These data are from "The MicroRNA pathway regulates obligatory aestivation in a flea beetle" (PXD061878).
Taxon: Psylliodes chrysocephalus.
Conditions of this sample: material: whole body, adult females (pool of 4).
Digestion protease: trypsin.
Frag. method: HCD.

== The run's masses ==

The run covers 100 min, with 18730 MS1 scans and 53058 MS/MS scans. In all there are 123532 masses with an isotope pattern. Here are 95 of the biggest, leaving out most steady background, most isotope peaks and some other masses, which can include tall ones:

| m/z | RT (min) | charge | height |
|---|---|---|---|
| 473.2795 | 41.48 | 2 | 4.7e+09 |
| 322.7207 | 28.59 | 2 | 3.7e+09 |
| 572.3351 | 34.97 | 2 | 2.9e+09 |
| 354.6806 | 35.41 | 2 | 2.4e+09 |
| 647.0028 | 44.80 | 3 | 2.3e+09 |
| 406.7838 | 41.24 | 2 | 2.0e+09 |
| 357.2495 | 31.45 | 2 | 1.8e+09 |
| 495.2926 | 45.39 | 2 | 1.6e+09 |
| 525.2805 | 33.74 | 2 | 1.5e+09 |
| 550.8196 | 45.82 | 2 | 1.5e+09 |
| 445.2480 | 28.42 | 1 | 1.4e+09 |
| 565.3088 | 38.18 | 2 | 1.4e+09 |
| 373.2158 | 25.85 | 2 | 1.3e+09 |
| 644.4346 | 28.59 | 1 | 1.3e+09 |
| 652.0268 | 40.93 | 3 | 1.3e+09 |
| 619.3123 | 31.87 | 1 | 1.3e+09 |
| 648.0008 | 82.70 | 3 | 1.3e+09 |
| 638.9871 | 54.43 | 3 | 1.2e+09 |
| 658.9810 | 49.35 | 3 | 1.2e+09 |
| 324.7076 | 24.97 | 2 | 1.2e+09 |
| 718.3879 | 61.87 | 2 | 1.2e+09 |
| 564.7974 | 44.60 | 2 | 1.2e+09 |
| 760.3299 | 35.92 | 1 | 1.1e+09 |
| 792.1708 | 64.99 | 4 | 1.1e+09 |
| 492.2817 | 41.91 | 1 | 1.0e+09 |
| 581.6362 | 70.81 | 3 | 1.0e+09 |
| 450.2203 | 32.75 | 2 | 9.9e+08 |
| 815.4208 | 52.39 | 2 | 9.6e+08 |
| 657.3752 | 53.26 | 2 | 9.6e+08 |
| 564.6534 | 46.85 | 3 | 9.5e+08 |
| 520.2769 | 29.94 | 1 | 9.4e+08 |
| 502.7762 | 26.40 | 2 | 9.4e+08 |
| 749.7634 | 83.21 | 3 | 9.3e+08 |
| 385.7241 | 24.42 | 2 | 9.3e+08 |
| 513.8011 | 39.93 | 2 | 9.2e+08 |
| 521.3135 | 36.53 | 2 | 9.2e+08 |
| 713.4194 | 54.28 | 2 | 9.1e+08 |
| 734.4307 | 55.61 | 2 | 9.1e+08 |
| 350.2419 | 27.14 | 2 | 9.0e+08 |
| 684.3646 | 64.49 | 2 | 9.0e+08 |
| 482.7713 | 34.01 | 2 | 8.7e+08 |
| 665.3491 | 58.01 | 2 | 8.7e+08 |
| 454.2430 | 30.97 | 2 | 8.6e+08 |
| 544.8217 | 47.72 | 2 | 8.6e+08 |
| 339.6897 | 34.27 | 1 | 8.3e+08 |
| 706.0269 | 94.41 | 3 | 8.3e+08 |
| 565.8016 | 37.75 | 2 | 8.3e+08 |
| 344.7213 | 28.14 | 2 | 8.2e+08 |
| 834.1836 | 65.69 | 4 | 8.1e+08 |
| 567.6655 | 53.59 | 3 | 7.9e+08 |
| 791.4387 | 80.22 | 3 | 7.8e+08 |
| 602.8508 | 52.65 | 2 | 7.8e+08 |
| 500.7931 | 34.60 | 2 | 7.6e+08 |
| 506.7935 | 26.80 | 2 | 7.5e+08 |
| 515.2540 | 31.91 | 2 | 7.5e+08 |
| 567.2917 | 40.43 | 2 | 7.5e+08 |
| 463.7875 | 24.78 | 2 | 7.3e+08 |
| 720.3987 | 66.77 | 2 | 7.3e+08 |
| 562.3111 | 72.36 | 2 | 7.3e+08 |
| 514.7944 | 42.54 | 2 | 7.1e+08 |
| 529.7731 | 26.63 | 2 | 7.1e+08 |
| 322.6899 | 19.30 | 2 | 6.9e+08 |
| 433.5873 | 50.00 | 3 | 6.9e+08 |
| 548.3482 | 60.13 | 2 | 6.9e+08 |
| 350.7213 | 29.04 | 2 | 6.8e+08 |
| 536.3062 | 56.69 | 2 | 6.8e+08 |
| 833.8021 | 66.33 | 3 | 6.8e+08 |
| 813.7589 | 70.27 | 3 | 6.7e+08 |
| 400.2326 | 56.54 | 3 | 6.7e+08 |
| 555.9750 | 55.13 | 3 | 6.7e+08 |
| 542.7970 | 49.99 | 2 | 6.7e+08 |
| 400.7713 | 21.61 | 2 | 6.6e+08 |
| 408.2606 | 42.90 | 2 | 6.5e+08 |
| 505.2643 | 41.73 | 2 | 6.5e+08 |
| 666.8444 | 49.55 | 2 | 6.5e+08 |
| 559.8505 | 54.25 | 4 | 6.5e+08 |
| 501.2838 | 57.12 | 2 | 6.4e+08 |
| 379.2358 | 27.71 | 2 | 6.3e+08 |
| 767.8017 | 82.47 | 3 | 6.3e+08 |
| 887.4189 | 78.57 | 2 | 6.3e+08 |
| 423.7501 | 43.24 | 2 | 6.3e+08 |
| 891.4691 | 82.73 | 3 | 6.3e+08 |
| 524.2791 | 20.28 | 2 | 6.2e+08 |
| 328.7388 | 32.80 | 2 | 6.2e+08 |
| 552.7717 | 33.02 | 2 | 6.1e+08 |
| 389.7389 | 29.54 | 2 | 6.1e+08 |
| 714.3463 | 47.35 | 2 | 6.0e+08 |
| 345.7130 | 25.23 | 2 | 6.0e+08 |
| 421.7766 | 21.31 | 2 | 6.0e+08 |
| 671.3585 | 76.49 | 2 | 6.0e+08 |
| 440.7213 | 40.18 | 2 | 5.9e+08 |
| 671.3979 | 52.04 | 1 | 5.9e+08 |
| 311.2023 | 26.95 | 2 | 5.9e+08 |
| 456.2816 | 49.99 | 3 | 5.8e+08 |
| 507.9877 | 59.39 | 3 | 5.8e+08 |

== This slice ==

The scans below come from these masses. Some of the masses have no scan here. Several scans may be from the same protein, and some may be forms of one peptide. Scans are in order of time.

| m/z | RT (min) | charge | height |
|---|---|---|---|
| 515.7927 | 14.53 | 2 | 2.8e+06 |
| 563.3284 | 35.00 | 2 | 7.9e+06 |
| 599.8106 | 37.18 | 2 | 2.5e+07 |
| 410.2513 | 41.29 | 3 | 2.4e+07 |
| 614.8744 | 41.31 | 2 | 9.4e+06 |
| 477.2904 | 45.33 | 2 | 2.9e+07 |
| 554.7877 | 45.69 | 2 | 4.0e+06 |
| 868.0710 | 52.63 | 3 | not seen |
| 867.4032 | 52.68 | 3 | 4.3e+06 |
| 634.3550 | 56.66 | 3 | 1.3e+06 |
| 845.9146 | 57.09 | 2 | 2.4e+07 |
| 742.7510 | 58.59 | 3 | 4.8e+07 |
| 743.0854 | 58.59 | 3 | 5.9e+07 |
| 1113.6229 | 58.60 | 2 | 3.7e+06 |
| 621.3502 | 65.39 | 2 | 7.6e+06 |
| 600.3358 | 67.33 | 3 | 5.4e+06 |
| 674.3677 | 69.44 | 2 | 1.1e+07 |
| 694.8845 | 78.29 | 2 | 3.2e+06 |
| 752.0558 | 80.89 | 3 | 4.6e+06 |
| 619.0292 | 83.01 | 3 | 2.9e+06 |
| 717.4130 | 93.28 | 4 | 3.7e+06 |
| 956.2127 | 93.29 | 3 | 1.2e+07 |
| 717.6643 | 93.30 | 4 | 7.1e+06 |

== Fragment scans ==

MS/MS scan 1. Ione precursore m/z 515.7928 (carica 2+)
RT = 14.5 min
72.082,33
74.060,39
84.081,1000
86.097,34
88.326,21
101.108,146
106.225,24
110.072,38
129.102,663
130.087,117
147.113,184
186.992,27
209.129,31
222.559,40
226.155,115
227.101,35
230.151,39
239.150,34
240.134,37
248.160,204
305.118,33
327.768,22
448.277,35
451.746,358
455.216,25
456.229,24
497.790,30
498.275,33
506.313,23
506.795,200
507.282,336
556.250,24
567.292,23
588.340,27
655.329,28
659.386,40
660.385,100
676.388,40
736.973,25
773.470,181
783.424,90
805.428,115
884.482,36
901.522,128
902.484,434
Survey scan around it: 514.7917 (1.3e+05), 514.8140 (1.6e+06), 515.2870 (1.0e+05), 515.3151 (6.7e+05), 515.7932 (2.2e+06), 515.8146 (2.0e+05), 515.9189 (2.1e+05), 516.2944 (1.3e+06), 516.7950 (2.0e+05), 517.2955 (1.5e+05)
Assignments: 84.081 [Imm-K-NH3] | 129.102 [y1-H2O] | 902.484 [y8] | 451.746 [y8^2+] | 507.282 [prec-NH3^2+] | 248.160 [y2] | 147.113 [y1] | 101.108 [a1] | 130.087 [y1-NH3] | 226.155 [b2] | 805.428 [y7] | 783.424 [b7] | 676.388 [y6] | 74.060 [Imm-T] | 230.151 [y2-H2O] | 884.482 [b8] | 448.277 [y4] | 227.101 [int(PE)] | 72.082 [Imm-V] | 209.129 [b2-NH3] | 655.329 [int(PEVETV)] | 455.216 [int(PEVE)]
Match: KPEVETVTK
Certainty: 0.99
Source protein: 10 kDa heat shock protein, mitochondrial (PSYICH_LOCUS2647, A0A9P0CJL6)

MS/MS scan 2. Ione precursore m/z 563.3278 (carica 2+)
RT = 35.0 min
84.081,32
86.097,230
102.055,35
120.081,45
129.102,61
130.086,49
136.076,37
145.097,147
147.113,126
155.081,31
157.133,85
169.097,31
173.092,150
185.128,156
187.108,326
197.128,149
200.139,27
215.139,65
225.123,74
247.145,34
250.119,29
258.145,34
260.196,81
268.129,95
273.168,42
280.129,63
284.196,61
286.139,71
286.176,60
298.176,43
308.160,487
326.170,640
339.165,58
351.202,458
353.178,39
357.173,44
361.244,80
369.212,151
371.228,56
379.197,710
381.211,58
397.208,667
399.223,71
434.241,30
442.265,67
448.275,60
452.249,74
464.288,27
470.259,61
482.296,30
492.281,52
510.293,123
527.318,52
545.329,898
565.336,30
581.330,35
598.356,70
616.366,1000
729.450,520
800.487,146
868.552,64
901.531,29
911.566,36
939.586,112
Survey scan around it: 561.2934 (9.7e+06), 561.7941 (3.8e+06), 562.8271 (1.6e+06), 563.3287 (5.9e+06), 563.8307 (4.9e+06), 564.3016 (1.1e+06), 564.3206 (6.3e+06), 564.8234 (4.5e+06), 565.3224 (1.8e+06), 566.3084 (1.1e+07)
Assignments: none
Match: no reliable match

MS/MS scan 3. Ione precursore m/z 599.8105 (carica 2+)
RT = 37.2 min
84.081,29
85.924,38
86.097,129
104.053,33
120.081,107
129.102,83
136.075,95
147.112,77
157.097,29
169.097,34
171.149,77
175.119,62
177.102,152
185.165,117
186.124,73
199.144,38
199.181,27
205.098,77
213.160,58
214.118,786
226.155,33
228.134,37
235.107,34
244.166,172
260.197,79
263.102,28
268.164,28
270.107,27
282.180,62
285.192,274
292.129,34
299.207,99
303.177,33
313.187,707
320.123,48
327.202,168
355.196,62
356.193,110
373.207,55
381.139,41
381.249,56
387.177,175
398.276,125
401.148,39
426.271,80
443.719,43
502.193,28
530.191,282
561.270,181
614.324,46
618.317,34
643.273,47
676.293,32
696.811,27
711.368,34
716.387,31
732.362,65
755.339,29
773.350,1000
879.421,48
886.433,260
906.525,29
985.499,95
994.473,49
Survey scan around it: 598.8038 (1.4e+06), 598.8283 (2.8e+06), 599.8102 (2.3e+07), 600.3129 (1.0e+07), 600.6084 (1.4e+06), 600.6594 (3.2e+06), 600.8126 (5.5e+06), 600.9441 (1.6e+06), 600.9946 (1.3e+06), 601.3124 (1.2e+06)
Assignments: 773.350 [y7] | 214.118 [b3] | 313.187 [b4] | 530.191 [int(PDGME)] | 285.192 [a4] | 886.433 [y8] | 561.270 [y5] | 387.177 [y7^2+] | 244.166 [y2] | 86.097 [Imm-L/I] | 398.276 [a5] | 185.165 [int(VI-CO)] | 985.499 [y9] | 129.102 [y1-H2O] | 426.271 [b5] | 147.112 [y1] | 171.149 [int(VV-CO)] | 186.124 [a3] | 355.196 [y3-H2O] | 213.160 [int(VI)] | 373.207 [y3] | 443.719 [y8^2+] | 401.148 [int(PDGM)] | 199.144 [int(VV)] | 226.155 [y2-H2O] | 104.053 [Imm-M] | 676.293 [y6] | 157.097 [int(GV)] | 84.081 [Imm-K-NH3] | 755.339 [y7-H2O] | 270.107 [int(PDG)]
Match: GGVVIPDGMEPK
Certainty: 0.99
Source protein: 10 kDa heat shock protein, mitochondrial (PSYICH_LOCUS2647, A0A9P0CJL6)

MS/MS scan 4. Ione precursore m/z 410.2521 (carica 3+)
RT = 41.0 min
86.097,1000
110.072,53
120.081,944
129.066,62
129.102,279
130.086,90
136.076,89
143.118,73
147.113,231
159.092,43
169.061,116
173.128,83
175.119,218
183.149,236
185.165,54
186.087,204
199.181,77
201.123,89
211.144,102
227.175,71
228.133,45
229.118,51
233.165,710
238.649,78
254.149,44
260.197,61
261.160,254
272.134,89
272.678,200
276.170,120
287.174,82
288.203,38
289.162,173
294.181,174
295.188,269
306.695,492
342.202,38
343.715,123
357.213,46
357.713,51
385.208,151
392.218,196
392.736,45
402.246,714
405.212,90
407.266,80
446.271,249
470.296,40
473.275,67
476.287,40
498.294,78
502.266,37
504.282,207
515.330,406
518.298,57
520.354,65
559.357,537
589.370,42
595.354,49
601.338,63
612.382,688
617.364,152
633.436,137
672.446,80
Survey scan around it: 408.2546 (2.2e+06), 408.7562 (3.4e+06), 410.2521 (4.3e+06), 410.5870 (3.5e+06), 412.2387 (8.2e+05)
Assignments: 86.097 [Imm-L/I] | 120.081 [Imm-F] | 402.246 [y3] | 612.382 [y5] | 306.695 [y5^2+] | 515.330 [y4] | 183.149 [int(LP-CO)] | 175.119 [y1] | 504.282 [b4] | 289.162 [y2] | 617.364 [b5] | 276.170 [b2] | 211.144 [int(LP)] | 405.212 [b3] | 201.123 [int(EV-CO)] | 272.134 [y2-NH3] | 199.181 [int(LL-CO)] | 227.175 [int(LL)] | 229.118 [int(EV)] | 357.713 [b6^2+] | 595.354 [y5-NH3] | 357.213 [int(KEV)] | 228.133 [int(LN)] | 589.370 [a5] | 476.287 [a4] | 470.296 [int(KEVL)] | 342.202 [int(EVL)]
Match: FKEVLPLLNR
Certainty: 0.99
Source protein: 10 kDa heat shock protein, mitochondrial (PSYICH_LOCUS2647, A0A9P0CJL6)

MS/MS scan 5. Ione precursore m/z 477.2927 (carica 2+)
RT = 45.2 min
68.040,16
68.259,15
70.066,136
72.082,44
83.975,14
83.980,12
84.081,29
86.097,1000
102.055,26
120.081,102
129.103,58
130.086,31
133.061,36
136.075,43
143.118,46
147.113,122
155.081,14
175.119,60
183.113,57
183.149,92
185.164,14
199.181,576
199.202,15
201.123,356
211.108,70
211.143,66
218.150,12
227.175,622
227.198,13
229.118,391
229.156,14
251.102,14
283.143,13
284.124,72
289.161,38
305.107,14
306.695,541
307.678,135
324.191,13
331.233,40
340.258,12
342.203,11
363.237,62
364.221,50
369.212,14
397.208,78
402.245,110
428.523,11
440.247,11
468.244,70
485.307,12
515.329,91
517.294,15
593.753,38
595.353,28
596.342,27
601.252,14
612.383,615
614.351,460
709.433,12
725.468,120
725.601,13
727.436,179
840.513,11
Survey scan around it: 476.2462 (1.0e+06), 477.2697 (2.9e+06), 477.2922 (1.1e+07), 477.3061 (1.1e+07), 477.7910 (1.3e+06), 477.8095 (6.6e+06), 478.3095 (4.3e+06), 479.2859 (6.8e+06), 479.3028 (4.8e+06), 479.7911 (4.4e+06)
Compared with scan 4, this peptide measures about 275.16 Da lighter. The peaks in common include that scan's y1, y2, y3, y4, y5 and y5^2+. Shifted by that mass: that scan's b4 to 229.118 (b2 here), b5 to 342.203 (b3 here).
Assignments: 86.097 [Imm-L/I] | 227.175 [int(LL)] | 612.383 [y5] | 199.181 [int(LL-CO)] | 306.695 [y5^2+] | 229.118 [b2] | 201.123 [a2] | 70.066 [Imm-P] | 725.468 [y6] | 402.245 [y3] | 183.149 [int(LP-CO)] | 515.329 [y4] | 211.108 [b2-H2O] | 211.143 [int(LP)] | 363.237 [y6^2+] | 175.119 [y1] | 72.082 [Imm-V] | 289.161 [y2] | 595.353 [y5-NH3] | 102.055 [a1] | 324.191 [b3-H2O] | 342.203 [b3]
Match: EVLPLLNR
Certainty: 0.99
Source protein: 10 kDa heat shock protein, mitochondrial (PSYICH_LOCUS2647, A0A9P0CJL6)

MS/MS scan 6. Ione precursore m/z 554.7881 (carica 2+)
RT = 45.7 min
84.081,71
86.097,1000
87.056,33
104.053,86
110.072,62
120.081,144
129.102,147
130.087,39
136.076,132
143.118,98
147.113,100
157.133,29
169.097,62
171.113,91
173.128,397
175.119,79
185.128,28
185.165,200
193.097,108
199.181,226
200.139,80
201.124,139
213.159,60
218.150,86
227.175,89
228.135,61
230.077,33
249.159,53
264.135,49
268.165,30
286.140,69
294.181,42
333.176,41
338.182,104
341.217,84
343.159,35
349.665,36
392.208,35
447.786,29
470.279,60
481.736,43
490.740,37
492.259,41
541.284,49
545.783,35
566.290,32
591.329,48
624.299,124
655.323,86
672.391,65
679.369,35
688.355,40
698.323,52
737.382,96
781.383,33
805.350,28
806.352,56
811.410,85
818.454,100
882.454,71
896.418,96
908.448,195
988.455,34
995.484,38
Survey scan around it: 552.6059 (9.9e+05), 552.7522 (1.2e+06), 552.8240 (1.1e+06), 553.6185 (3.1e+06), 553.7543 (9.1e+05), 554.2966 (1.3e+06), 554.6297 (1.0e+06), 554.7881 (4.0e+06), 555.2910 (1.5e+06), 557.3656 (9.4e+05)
Assignments: 86.097 [Imm-L/I] | 173.128 [a2] | 908.448 [y8] | 201.124 [b2] | 136.076 [Imm-Y] | 338.182 [y2] | 175.119 [y1] | 286.140 [int(GDI)] | 228.135 [int(LGG)] | 343.159 [int(LGGD)] | 679.369 [y5] | 545.783 [prec-H2O^2+] | 230.077 [int(GGD)] | 566.290 [y4]
Match: SLGGDILDYR
Certainty: 0.70
Runners-up: IVDNLMEFK, 0.15
Source protein: Inositol polyphosphate 1-phosphatase (PSYICH_LOCUS13404, A0A9P0D8D4), if the peptide is right

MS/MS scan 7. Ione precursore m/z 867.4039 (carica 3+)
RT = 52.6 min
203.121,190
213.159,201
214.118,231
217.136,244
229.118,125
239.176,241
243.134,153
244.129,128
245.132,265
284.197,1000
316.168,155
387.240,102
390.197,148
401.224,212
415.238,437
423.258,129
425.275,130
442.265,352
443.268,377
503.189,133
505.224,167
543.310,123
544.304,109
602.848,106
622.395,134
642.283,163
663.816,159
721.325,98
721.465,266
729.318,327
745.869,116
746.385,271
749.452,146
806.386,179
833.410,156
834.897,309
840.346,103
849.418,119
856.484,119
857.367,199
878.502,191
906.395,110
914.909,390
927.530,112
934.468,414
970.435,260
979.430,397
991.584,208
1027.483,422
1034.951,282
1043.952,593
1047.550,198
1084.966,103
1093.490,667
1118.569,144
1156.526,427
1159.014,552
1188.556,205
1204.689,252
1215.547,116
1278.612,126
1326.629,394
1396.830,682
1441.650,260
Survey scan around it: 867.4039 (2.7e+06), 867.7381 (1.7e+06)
Assignments: 284.197 [b3] | 1093.490 [y20^2+] | 1043.952 [y19^2+] | 1159.014 [y21^2+] | 415.238 [b4] | 1156.526 [y10] | 1027.483 [y9] | 979.430 [y18^2+] | 1326.629 [y12] | 914.909 [y17^2+] | 729.318 [y6] | 834.897 [y16^2+] | 1034.951 [y19-H2O^2+] | 245.132 [int(IM)] | 1441.650 [y13] | 970.435 [y18-H2O^2+] | 217.136 [int(IM-CO)] | 857.367 [y7] | 806.386 [y15^2+] | 505.224 [y4] | 642.283 [y5] | 663.816 [y12^2+] | 316.168 [int(AIM)] | 243.134 [int(IE)] | 390.197 [y3] | 229.118 [int(VE)] | 1215.547 [y22^2+] | 906.395 [y17-NH3^2+] | 840.346 [y7-NH3] | 1084.966 [y20-NH3^2+] | 387.240 [a4] | 721.325 [y13^2+]
Match: VAIMVEEC[+57.0215]GGLDGIEGLQSHDNEK
Certainty: 0.99
Source protein: Importin subunit alpha (PSYICH_LOCUS3533, A0A9P0CNH0)

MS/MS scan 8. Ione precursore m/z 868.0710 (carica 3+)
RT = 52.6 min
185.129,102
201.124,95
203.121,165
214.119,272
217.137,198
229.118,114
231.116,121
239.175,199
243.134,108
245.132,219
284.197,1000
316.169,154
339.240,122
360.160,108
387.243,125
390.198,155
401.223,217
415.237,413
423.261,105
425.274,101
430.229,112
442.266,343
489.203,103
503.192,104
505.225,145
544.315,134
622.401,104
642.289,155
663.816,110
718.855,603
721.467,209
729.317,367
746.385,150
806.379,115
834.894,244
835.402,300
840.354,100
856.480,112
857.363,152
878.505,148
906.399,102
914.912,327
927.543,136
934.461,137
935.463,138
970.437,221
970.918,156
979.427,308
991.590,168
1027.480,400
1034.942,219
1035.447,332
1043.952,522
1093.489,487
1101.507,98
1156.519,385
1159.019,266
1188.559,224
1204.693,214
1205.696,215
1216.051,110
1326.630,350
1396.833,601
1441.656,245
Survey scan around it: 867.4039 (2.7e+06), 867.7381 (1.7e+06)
Assignments: 284.197 [b3] | 1043.952 [y19^2+] | 1093.489 [y20^2+] | 415.237 [b4] | 1027.480 [y9] | 1156.519 [y10] | 729.317 [y6] | 1326.630 [y12] | 1035.447 [y19-NH3^2+] | 914.912 [y17^2+] | 979.427 [y18^2+] | 835.402 [y16^2+ isotope] | 1441.656 [y13] | 834.894 [y16^2+] | 245.132 [int(IM)] | 1034.942 [y19-H2O^2+] | 217.137 [int(IM-CO)] | 203.121 [int(MV-CO)] | 970.918 [y18-NH3^2+] | 642.289 [y5] | 390.198 [y3] | 316.169 [int(AIM)] | 505.225 [y4] | 387.243 [a4] | 231.116 [int(MV)] | 806.379 [y15^2+] | 229.118 [int(VE)] | 663.816 [y12^2+] | 243.134 [int(IE)] | 360.160 [int(MVE)] | 489.203 [int(MVEE)] | 185.129 [int(AI)] | 906.399 [y17-NH3^2+] | 840.354 [y7-NH3] | 201.124 [int(VE-CO)]
Match: VAIMVEEC[+57.0215]GGLDGIEGLQSHDNEK at M+2
Certainty: 0.99
Source protein: Importin subunit alpha (PSYICH_LOCUS3533, A0A9P0CNH0)

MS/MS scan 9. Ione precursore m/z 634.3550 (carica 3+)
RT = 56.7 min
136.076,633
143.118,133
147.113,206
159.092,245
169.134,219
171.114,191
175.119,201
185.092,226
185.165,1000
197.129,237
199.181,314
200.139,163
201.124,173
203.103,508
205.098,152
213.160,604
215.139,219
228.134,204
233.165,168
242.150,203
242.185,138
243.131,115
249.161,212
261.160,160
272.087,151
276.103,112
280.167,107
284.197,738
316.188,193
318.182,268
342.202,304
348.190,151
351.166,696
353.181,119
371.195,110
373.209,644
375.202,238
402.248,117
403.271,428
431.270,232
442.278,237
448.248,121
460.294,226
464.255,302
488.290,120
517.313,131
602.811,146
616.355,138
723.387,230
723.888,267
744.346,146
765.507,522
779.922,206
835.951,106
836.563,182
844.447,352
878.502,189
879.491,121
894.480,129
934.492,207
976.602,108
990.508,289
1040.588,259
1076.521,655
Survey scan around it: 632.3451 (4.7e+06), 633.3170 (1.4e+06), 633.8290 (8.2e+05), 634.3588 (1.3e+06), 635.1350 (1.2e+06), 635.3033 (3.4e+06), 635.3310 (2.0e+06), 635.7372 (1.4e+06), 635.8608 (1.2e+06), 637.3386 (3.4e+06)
Assignments: 185.165 [a2] | 1076.521 [y9] | 213.160 [b2] | 844.447 [y15^2+] | 342.202 [b3] | 723.888 [y13^2+ isotope] | 723.387 [y13^2+] | 779.922 [y14^2+] | 147.113 [y1] | 242.150 [int(LGA)] | 348.190 [y3] | 602.811 [y10^2+] | 371.195 [int(ELGA)]
Match: IVELGALKPMC[+57.0215]NLLNSK at M+1
Certainty: 0.85
Source protein: Importin subunit alpha (PSYICH_LOCUS3533, A0A9P0CNH0)

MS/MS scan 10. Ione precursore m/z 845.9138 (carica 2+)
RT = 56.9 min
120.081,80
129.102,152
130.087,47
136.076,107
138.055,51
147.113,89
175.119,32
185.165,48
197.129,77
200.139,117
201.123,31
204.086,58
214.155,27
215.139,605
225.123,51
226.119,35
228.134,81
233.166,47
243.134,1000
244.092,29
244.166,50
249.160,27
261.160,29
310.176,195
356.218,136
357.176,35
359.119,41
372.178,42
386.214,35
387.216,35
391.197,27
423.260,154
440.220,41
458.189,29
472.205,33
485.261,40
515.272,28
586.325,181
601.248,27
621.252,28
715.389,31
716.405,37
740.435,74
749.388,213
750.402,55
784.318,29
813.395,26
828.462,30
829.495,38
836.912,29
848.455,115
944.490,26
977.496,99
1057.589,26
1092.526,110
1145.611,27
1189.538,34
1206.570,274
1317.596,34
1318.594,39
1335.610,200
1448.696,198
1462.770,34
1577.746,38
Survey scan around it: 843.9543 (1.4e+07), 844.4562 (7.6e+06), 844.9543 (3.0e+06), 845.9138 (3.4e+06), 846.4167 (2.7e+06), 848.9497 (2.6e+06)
Assignments: 243.134 [b2] | 215.139 [a2] | 1206.570 [y9] | 749.388 [y5] | 1335.610 [y10] | 1448.696 [y11] | 310.176 [y2] | 586.325 [y4] | 423.260 [y3] | 129.102 [y1-H2O] | 356.218 [b3] | 848.455 [y6] | 1092.526 [y8] | 136.076 [Imm-Y] | 977.496 [y7] | 147.113 [y1] | 225.123 [b2-H2O] | 130.087 [y1-NH3] | 372.178 [int(ELE)] | 359.119 [int(END)] | 440.220 [int(YYL)] | 485.261 [b4] | 1318.594 [y10-NH3] | 1577.746 [y12] | 357.176 [int(LEN)] | 1317.596 [y10-H2O] | 1189.538 [y9-NH3] | 472.205 [int(LEND)] | 836.912 [prec-H2O^2+] | 458.189 [int(NDEV)] | 244.092 [int(EN)]
Match: IELENDEVYYLYK
Certainty: 0.99
Source protein: 10 kDa heat shock protein, mitochondrial (PSYICH_LOCUS2647, A0A9P0CJL6)

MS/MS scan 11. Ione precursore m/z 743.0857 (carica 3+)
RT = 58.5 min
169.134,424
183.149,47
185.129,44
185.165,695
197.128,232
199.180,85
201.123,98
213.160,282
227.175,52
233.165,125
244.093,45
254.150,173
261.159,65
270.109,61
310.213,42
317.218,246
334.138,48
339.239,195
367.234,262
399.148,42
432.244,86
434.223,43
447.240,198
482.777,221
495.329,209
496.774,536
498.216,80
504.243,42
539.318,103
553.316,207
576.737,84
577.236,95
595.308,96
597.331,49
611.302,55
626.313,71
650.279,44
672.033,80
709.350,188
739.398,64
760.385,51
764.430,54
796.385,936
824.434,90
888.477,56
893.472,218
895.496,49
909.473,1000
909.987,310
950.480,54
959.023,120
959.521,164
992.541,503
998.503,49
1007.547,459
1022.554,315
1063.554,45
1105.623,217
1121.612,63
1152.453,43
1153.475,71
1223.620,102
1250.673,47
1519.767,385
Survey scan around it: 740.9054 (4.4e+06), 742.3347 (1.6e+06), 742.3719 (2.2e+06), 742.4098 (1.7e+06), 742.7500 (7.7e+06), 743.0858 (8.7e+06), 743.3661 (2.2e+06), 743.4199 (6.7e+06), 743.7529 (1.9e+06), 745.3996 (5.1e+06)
Assignments: 909.473 [y8] | 796.385 [y7] | 185.165 [a2] | 1007.547 [y19^2+] | 169.134 [int(PV-CO)] | 1519.767 [y14] | 1022.554 [y9] | 213.160 [b2] | 367.234 [int(IPVG)] | 317.218 [y3] | 197.128 [int(PV)] | 1105.623 [b11] | 495.329 [int(PVGLK)] | 553.316 [b11^2+] | 339.239 [int(LKP)] | 709.350 [y6] | 254.150 [int(PVG)] | 959.521 [y18^2+ isotope] | 959.023 [y18^2+] | 201.123 [int(LS)] | 595.308 [y5] | 824.434 [y15^2+] | 432.244 [y4] | 199.180 [int(IL-CO)] | 672.033 [y19^3+] | 498.216 [int(PGDEV)] | 1121.612 [y10] | 270.109 [int(PGD)] | 611.302 [int(PGDEVI)] | 227.175 [int(IL)] | 760.385 [y14^2+] | 1250.673 [y11] | 310.213 [b3] | 399.148 [int(PGDE)]
Match: VIPVGLKPGDEVILSNYDGIK at M+1
Certainty: 0.99
Source protein: 10 kDa heat shock protein, mitochondrial (PSYICH_LOCUS2647, A0A9P0CJL6)

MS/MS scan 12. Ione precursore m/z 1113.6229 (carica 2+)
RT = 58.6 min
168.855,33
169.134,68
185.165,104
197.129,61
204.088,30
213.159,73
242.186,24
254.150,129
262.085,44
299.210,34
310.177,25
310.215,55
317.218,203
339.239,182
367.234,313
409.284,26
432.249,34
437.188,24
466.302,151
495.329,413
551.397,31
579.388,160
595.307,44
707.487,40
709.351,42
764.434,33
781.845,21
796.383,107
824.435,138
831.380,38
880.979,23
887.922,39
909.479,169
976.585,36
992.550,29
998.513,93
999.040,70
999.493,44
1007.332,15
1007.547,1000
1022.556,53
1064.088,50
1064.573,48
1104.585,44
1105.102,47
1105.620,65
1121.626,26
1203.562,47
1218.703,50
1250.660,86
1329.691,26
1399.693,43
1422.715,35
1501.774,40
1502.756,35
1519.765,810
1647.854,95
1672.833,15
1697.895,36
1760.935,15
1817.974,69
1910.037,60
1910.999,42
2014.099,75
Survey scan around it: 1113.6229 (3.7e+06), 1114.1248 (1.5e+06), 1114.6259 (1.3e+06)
Assignments: 1007.547 [y19^2+] | 1519.765 [y14] | 495.329 [int(PVGLK)] | 367.234 [int(IPVG)] | 317.218 [y3] | 339.239 [int(LKP)] | 909.479 [y8] | 579.388 [b6] | 466.302 [b5] | 824.435 [y15^2+] | 254.150 [int(PVG)] | 796.383 [y7] | 185.165 [a2] | 1647.854 [y15] | 1250.660 [y11] | 2014.099 [y19] | 213.159 [b2] | 999.040 [y19-NH3^2+] | 1817.974 [y17] | 169.134 [int(PV-CO)] | 1105.620 [b11] | 197.129 [int(PV)] | 1910.037 [b18] | 310.215 [b3] | 1022.556 [y9] | 1064.088 [y20^2+] | 1105.102 [prec-NH3^2+] | 1104.585 [y10-NH3] | 595.307 [y5] | 709.351 [y6] | 1501.774 [y14-H2O] | 707.487 [b7] | 976.585 [b10] | 1502.756 [y14-NH3] | 1422.715 [y13] | 432.249 [y4] | 299.210 [y3-H2O] | 1121.626 [y10] | 409.284 [b4] | 242.186 [y2-H2O] | 880.979 [y16^2+] | 1760.935 [y16]
Match: VIPVGLKPGDEVILSNYDGIK
Certainty: 0.99
Source protein: 10 kDa heat shock protein, mitochondrial (PSYICH_LOCUS2647, A0A9P0CJL6)

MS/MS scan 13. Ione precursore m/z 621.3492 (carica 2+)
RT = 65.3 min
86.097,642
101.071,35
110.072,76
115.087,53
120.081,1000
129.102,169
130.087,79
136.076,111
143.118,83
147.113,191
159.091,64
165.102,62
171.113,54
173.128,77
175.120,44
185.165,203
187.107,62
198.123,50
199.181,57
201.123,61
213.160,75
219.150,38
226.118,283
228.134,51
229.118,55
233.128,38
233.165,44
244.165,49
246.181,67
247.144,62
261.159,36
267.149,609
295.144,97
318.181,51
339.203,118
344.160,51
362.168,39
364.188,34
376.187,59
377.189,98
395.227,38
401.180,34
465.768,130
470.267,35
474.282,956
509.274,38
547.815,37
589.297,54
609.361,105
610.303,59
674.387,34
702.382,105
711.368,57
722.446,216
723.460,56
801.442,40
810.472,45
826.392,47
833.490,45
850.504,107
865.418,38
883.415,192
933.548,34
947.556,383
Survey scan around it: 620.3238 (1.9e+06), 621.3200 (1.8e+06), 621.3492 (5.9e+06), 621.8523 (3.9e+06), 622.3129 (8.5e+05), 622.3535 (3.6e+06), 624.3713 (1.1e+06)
Assignments: 120.081 [Imm-F] | 474.282 [y8^2+] | 86.097 [Imm-L/I] | 267.149 [a2] | 947.556 [y8] | 226.118 [int(PQ)] | 722.446 [y6] | 185.165 [int(LV-CO)] | 147.113 [y1] | 129.102 [y1-H2O] | 465.768 [y8-NH3^2+] | 339.203 [int(PQL)] | 136.076 [Imm-Y] | 850.504 [y7] | 609.361 [y5] | 702.382 [int(PQLSYL)] | 295.144 [b2] | 130.087 [y1-NH3] | 173.128 [int(LS-CO)] | 213.160 [int(LV)] | 246.181 [y2] | 201.123 [int(LS)] | 589.297 [int(PQLSY)] | 198.123 [int(PQ-CO)] | 865.418 [b7-H2O] | 547.815 [y9^2+] | 101.071 [Imm-Q] | 364.188 [int(LSY)]
Match: FFPQLSYLVK
Certainty: 0.99
Source protein: Uncharacterized protein (PSYICH_LOCUS250, A0A9P0G1Q4)

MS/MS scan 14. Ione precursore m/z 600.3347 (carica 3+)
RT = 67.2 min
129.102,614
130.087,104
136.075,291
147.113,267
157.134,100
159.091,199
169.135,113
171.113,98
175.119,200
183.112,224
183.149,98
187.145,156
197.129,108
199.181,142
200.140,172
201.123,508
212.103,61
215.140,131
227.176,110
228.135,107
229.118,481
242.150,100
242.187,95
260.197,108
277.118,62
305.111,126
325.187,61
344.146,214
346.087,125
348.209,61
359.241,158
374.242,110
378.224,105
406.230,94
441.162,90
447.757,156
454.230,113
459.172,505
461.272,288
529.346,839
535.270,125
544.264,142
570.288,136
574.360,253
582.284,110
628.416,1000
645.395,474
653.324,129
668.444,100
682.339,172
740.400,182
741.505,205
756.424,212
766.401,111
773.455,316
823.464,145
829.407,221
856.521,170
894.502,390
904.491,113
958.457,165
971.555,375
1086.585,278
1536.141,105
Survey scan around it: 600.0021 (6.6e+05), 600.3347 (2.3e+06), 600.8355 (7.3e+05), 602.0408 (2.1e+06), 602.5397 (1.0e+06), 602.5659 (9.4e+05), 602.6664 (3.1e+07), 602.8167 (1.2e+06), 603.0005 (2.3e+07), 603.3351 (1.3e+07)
Assignments: 129.102 [y1-H2O] | 645.395 [y6] | 894.502 [b8] | 773.455 [y7] | 461.272 [y4] | 147.113 [y1] | 574.360 [y5] | 756.424 [y7-NH3] | 447.757 [b8^2+] | 823.464 [b7] | 653.324 [int(PNLEQA)] | 454.230 [int(PNLE)] | 904.491 [y8] | 374.242 [y3] | 260.197 [y2] | 378.224 [y7-H2O^2+] | 130.087 [y1-NH3] | 242.187 [b2] | 325.187 [int(LPN)] | 348.209 [b6^2+]
Match: KLPNLEQAMQALSNLK at M+1
Certainty: 0.99
Source protein: Uncharacterized protein (PSYICH_LOCUS250, A0A9P0G1Q4)

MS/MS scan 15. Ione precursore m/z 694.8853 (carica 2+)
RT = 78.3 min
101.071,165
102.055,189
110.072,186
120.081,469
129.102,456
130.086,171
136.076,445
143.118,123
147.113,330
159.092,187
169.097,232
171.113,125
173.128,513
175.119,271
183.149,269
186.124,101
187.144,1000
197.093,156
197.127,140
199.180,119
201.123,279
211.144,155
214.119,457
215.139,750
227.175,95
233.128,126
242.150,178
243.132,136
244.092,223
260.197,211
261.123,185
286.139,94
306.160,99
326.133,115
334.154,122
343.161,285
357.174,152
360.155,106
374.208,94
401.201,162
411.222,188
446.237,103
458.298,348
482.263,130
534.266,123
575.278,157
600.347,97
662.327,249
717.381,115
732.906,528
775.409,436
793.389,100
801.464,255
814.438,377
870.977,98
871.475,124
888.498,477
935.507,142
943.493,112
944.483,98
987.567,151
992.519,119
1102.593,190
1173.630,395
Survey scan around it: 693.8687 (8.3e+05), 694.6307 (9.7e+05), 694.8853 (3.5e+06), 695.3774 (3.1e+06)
Assignments: 187.144 [a2] | 215.139 [b2] | 888.498 [y7] | 775.409 [y6] | 1173.630 [y10] | 175.119 [y1] | 662.327 [y5] | 1102.593 [y9] | 102.055 [Imm-E] | 101.071 [Imm-Q] | 401.201 [b4] | 987.567 [y8] | 197.127 [b2-H2O] | 482.263 [b5-H2O] | 871.475 [y7-NH3] | 534.266 [y4] | 286.139 [int(ADV)]
Match: TLADVLIQEMVR at M+1
Certainty: 0.99
Source protein: Inositol polyphosphate 1-phosphatase (PSYICH_LOCUS13404, A0A9P0D8D4)

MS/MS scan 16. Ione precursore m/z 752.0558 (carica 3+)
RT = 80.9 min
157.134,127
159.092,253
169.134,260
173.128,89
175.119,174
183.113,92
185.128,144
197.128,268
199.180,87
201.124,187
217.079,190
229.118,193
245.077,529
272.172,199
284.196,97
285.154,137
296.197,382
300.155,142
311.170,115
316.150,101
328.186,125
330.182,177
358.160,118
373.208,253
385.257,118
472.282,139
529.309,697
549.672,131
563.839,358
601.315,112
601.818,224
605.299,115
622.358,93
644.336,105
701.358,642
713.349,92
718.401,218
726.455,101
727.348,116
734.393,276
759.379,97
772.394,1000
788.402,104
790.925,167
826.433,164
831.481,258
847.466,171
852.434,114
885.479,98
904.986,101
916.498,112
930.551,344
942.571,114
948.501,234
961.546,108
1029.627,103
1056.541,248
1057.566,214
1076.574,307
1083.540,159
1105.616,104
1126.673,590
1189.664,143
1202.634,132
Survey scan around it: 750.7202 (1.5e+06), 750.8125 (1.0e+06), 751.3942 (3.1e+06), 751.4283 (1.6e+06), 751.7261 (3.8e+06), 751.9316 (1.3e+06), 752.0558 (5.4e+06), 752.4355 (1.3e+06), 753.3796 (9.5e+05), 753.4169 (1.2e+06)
Assignments: 772.394 [y8] | 529.309 [y5] | 701.358 [y7] | 159.092 [Imm-W] | 1056.541 [y11] | 229.118 [b2] | 201.124 [a2] | 175.119 [y1] | 826.433 [b8] | 1083.540 [b10] | 300.155 [int(VAE)] | 472.282 [y4] | 285.154 [int(LGN)] | 328.186 [b3] | 644.336 [y6] | 885.479 [y9]
Match: IDVAEQAVWALGNIAGDGPVTR at M+2
Certainty: 0.60
Runners-up: IDVAEQAVWALGN[+0.9840]IAGDGPVTR at M+1, 0.25; IDVAEQ[+0.9840]AVWALGNIAGDGPVTR at M+1, 0.05
Source protein: Importin subunit alpha (PSYICH_LOCUS3533, A0A9P0CNH0)

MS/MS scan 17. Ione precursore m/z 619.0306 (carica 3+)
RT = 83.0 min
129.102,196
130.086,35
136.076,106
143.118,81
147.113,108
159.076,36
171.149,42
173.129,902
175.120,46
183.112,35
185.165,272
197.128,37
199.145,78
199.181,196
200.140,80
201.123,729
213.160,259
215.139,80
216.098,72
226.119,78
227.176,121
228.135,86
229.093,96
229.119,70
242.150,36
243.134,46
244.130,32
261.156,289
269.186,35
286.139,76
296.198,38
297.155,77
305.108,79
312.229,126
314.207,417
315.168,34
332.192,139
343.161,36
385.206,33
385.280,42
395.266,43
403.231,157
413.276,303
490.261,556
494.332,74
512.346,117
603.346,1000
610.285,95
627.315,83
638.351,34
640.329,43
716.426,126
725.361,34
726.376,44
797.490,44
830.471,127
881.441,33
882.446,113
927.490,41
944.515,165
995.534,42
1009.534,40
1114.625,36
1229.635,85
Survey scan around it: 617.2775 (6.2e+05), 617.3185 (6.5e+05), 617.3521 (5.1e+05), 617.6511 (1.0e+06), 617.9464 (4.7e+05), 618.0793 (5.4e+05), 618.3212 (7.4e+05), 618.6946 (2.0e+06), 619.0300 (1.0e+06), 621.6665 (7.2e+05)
Assignments: 603.346 [y6] | 173.129 [a2] | 201.123 [b2] | 490.261 [y5] | 314.207 [b3] | 413.276 [b4] | 261.156 [y2] | 185.165 [int(VL-CO)] | 213.160 [int(VL)] | 129.102 [y1-H2O] | 199.181 [int(IL-CO)] | 944.515 [y9] | 403.231 [y4] | 332.192 [y3] | 830.471 [y8] | 716.426 [y7] | 312.229 [int(VLV)] | 227.176 [int(IL)] | 512.346 [b5] | 147.113 [y1] | 229.093 [int(NN)] | 228.135 [int(LN)] | 1229.635 [y12] | 200.140 [int(LN-CO)] | 199.145 [int(VV)] | 286.139 [int(LDG)] | 494.332 [b5-H2O] | 229.119 [int(LD)] | 395.266 [b4-H2O] | 385.280 [a4] | 171.149 [int(VV-CO)] | 927.490 [y9-NH3] | 296.198 [b3-H2O] | 1114.625 [y11] | 159.076 [int(SA)] | 130.086 [y1-NH3] | 183.112 [b2-H2O] | 315.168 [y3-NH3] | 385.206 [int(VLDG)] | 244.130 [y2-NH3]
Match: TVLVVLDGLNNILSAANK at M+1
Certainty: 0.99
Source protein: Importin subunit alpha (PSYICH_LOCUS3533, A0A9P0CNH0)

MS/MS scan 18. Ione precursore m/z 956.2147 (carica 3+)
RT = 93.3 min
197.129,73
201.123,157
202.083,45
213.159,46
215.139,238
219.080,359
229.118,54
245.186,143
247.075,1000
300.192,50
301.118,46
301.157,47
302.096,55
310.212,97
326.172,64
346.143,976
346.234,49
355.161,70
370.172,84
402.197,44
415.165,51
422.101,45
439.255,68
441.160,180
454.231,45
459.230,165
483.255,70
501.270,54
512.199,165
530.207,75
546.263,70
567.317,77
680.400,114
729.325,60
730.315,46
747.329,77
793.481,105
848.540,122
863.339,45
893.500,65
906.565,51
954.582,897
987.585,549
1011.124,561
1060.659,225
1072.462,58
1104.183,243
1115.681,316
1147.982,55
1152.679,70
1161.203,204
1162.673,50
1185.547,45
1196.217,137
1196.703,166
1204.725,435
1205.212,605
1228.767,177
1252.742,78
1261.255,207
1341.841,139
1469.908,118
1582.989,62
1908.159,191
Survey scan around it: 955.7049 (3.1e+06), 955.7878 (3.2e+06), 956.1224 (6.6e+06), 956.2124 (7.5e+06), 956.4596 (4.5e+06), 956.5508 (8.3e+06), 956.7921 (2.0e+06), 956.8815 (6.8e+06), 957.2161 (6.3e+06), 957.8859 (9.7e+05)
Assignments: 247.075 [b2] | 346.143 [b3] | 954.582 [y17^2+] | 1011.124 [y18^2+] | 987.585 [y9] | 1204.725 [y22^2+] | 219.080 [a2] | 1115.681 [y10] | 1104.183 [y20^2+] | 1060.659 [y19^2+] | 1261.255 [y23^2+] | 1161.203 [y21^2+] | 1908.159 [y17] | 1228.767 [y11] | 459.230 [b4] | 201.123 [int(LS)] | 1341.841 [y12] | 1196.217 [y22-NH3^2+] | 848.540 [y15^2+] | 1469.908 [y13] | 680.400 [int(PDLLQL)] | 310.212 [int(VLP)] | 1252.742 [y23-NH3^2+] | 567.317 [int(PDLLQ)] | 747.329 [b7] | 546.263 [b5] | 1152.679 [y21-NH3^2+] | 439.255 [int(LPDL)] | 326.172 [int(LPD)] | 1582.989 [y14] | 729.325 [b7-H2O] | 229.118 [int(DL)] | 300.192 [int(VLS)] | 213.159 [int(VL)] | 730.315 [b7-NH3] | 202.083 [int(SN)] | 402.197 [int(LSNS)]
Match: DMVLSNSVLPDLLQLIKPTTSLSLLR
Certainty: 0.99
Source protein: Importin subunit alpha (PSYICH_LOCUS3533, A0A9P0CNH0)

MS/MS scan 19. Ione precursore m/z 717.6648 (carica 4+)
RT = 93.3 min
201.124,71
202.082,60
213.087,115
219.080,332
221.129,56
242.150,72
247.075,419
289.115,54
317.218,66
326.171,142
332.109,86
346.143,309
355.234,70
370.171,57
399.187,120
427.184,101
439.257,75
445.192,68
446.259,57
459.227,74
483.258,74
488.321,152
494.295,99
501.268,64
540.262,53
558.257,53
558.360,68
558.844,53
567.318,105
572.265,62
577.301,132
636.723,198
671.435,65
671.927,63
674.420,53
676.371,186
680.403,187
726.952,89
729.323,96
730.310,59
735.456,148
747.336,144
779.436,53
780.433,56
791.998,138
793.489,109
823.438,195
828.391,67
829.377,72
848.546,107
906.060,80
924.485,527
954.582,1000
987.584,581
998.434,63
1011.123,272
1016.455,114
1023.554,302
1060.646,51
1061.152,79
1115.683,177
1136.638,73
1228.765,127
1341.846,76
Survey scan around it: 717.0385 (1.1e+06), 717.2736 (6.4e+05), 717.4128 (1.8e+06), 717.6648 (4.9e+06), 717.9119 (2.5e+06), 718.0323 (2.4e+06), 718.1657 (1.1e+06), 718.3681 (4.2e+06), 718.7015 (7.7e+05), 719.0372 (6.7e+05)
Assignments: 954.582 [y17^2+] | 987.584 [y9] | 247.075 [b2] | 219.080 [a2] | 346.143 [b3] | 1011.123 [y18^2+] | 636.723 [y17^3+] | 680.403 [int(PDLLQL)] | 1115.683 [y10] | 488.321 [y4] | 735.456 [y13^2+] | 747.336 [b7] | 326.171 [int(LPD)] | 791.998 [y14^2+] | 1228.765 [y11] | 213.087 [int(PD)] | 848.546 [y15^2+] | 567.318 [int(PDLLQ)] | 494.295 [y9^2+] | 729.323 [b7-H2O] | 726.952 [y13-NH3^2+] | 906.060 [y16^2+] | 1341.846 [y12] | 439.257 [int(LPDL)] | 459.227 [b4] | 242.150 [int(LQ)] | 829.377 [b8-NH3] | 201.124 [int(LS)] | 355.234 [int(LLQ)] | 828.391 [b8-H2O] | 671.435 [y12^2+] | 202.082 [int(SN)] | 730.310 [b7-NH3] | 289.115 [int(SNS)] | 674.420 [y18^3+]
Match: DMVLSNSVLPDLLQLIKPTTSLSLLR at M+1
Certainty: 0.99
Source protein: Importin subunit alpha (PSYICH_LOCUS3533, A0A9P0CNH0)

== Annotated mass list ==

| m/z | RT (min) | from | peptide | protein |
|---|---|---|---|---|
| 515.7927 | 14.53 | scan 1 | KPEVETVTK | 10 kDa heat shock protein, mitochondrial (A0A9P0CJL6) |
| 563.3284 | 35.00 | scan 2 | unknown | - |
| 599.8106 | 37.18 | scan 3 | GGVVIPDGMEPK | 10 kDa heat shock protein, mitochondrial (A0A9P0CJL6) |
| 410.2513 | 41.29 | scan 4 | FKEVLPLLNR | 10 kDa heat shock protein, mitochondrial (A0A9P0CJL6) |
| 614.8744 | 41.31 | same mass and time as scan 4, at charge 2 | FKEVLPLLNR | 10 kDa heat shock protein, mitochondrial (A0A9P0CJL6) |
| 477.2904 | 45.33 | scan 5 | EVLPLLNR | 10 kDa heat shock protein, mitochondrial (A0A9P0CJL6) |
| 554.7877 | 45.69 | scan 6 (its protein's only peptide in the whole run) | SLGGDILDYR (uncertain) | Inositol polyphosphate 1-phosphatase (A0A9P0D8D4), if the peptide is right (rests on one peptide) |
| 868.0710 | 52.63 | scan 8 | VAIMVEEC[+57.0215]GGLDGIEGLQSHDNEK at M+2 | Importin subunit alpha (A0A9P0CNH0) |
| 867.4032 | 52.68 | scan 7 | VAIMVEEC[+57.0215]GGLDGIEGLQSHDNEK | Importin subunit alpha (A0A9P0CNH0) |
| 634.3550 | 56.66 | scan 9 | IVELGALKPMC[+57.0215]NLLNSK at M+1 | Importin subunit alpha (A0A9P0CNH0) |
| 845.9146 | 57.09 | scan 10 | IELENDEVYYLYK | 10 kDa heat shock protein, mitochondrial (A0A9P0CJL6) |
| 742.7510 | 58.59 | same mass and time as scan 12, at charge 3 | VIPVGLKPGDEVILSNYDGIK | 10 kDa heat shock protein, mitochondrial (A0A9P0CJL6) |
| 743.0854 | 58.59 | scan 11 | VIPVGLKPGDEVILSNYDGIK at M+1 | 10 kDa heat shock protein, mitochondrial (A0A9P0CJL6) |
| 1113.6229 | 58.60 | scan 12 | VIPVGLKPGDEVILSNYDGIK | 10 kDa heat shock protein, mitochondrial (A0A9P0CJL6) |
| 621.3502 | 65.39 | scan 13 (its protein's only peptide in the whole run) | FFPQLSYLVK | Uncharacterized protein (A0A9P0G1Q4) (rests on one peptide) |
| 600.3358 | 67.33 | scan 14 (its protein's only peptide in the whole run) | KLPNLEQAMQALSNLK at M+1 | Uncharacterized protein (A0A9P0G1Q4) (rests on one peptide) |
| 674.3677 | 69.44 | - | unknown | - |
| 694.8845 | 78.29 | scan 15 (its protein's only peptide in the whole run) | TLADVLIQEMVR at M+1 | Inositol polyphosphate 1-phosphatase (A0A9P0D8D4) (rests on one peptide) |
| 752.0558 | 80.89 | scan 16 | IDVAEQAVWALGNIAGDGPVTR at M+2 (uncertain) | Importin subunit alpha (A0A9P0CNH0) |
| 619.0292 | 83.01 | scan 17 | TVLVVLDGLNNILSAANK at M+1 | Importin subunit alpha (A0A9P0CNH0) |
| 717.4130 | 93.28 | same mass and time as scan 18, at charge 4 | DMVLSNSVLPDLLQLIKPTTSLSLLR | Importin subunit alpha (A0A9P0CNH0) |
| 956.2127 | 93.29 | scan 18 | DMVLSNSVLPDLLQLIKPTTSLSLLR | Importin subunit alpha (A0A9P0CNH0) |
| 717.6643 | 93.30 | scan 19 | DMVLSNSVLPDLLQLIKPTTSLSLLR at M+1 | Importin subunit alpha (A0A9P0CNH0) |

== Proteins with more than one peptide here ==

- Scans 1, 3, 4, 5, 10, 11 and 12: 6 peptides of 10 kDa heat shock protein, mitochondrial (PSYICH_LOCUS2647, A0A9P0CJL6). These scans cover residues 16-25, 30-50 and 70-103 of its 114 residues.
- Scans 7, 8, 9, 16, 17, 18 and 19: 5 peptides of Importin subunit alpha (PSYICH_LOCUS3533, A0A9P0CNH0). These scans cover residues 167-214, 403-419, 423-440 and 447-470 of its 517 residues.
- Scans 13 and 14: 2 peptides of Uncharacterized protein (PSYICH_LOCUS250, A0A9P0G1Q4). These scans cover residues 86-95 and 112-127 of its 354 residues.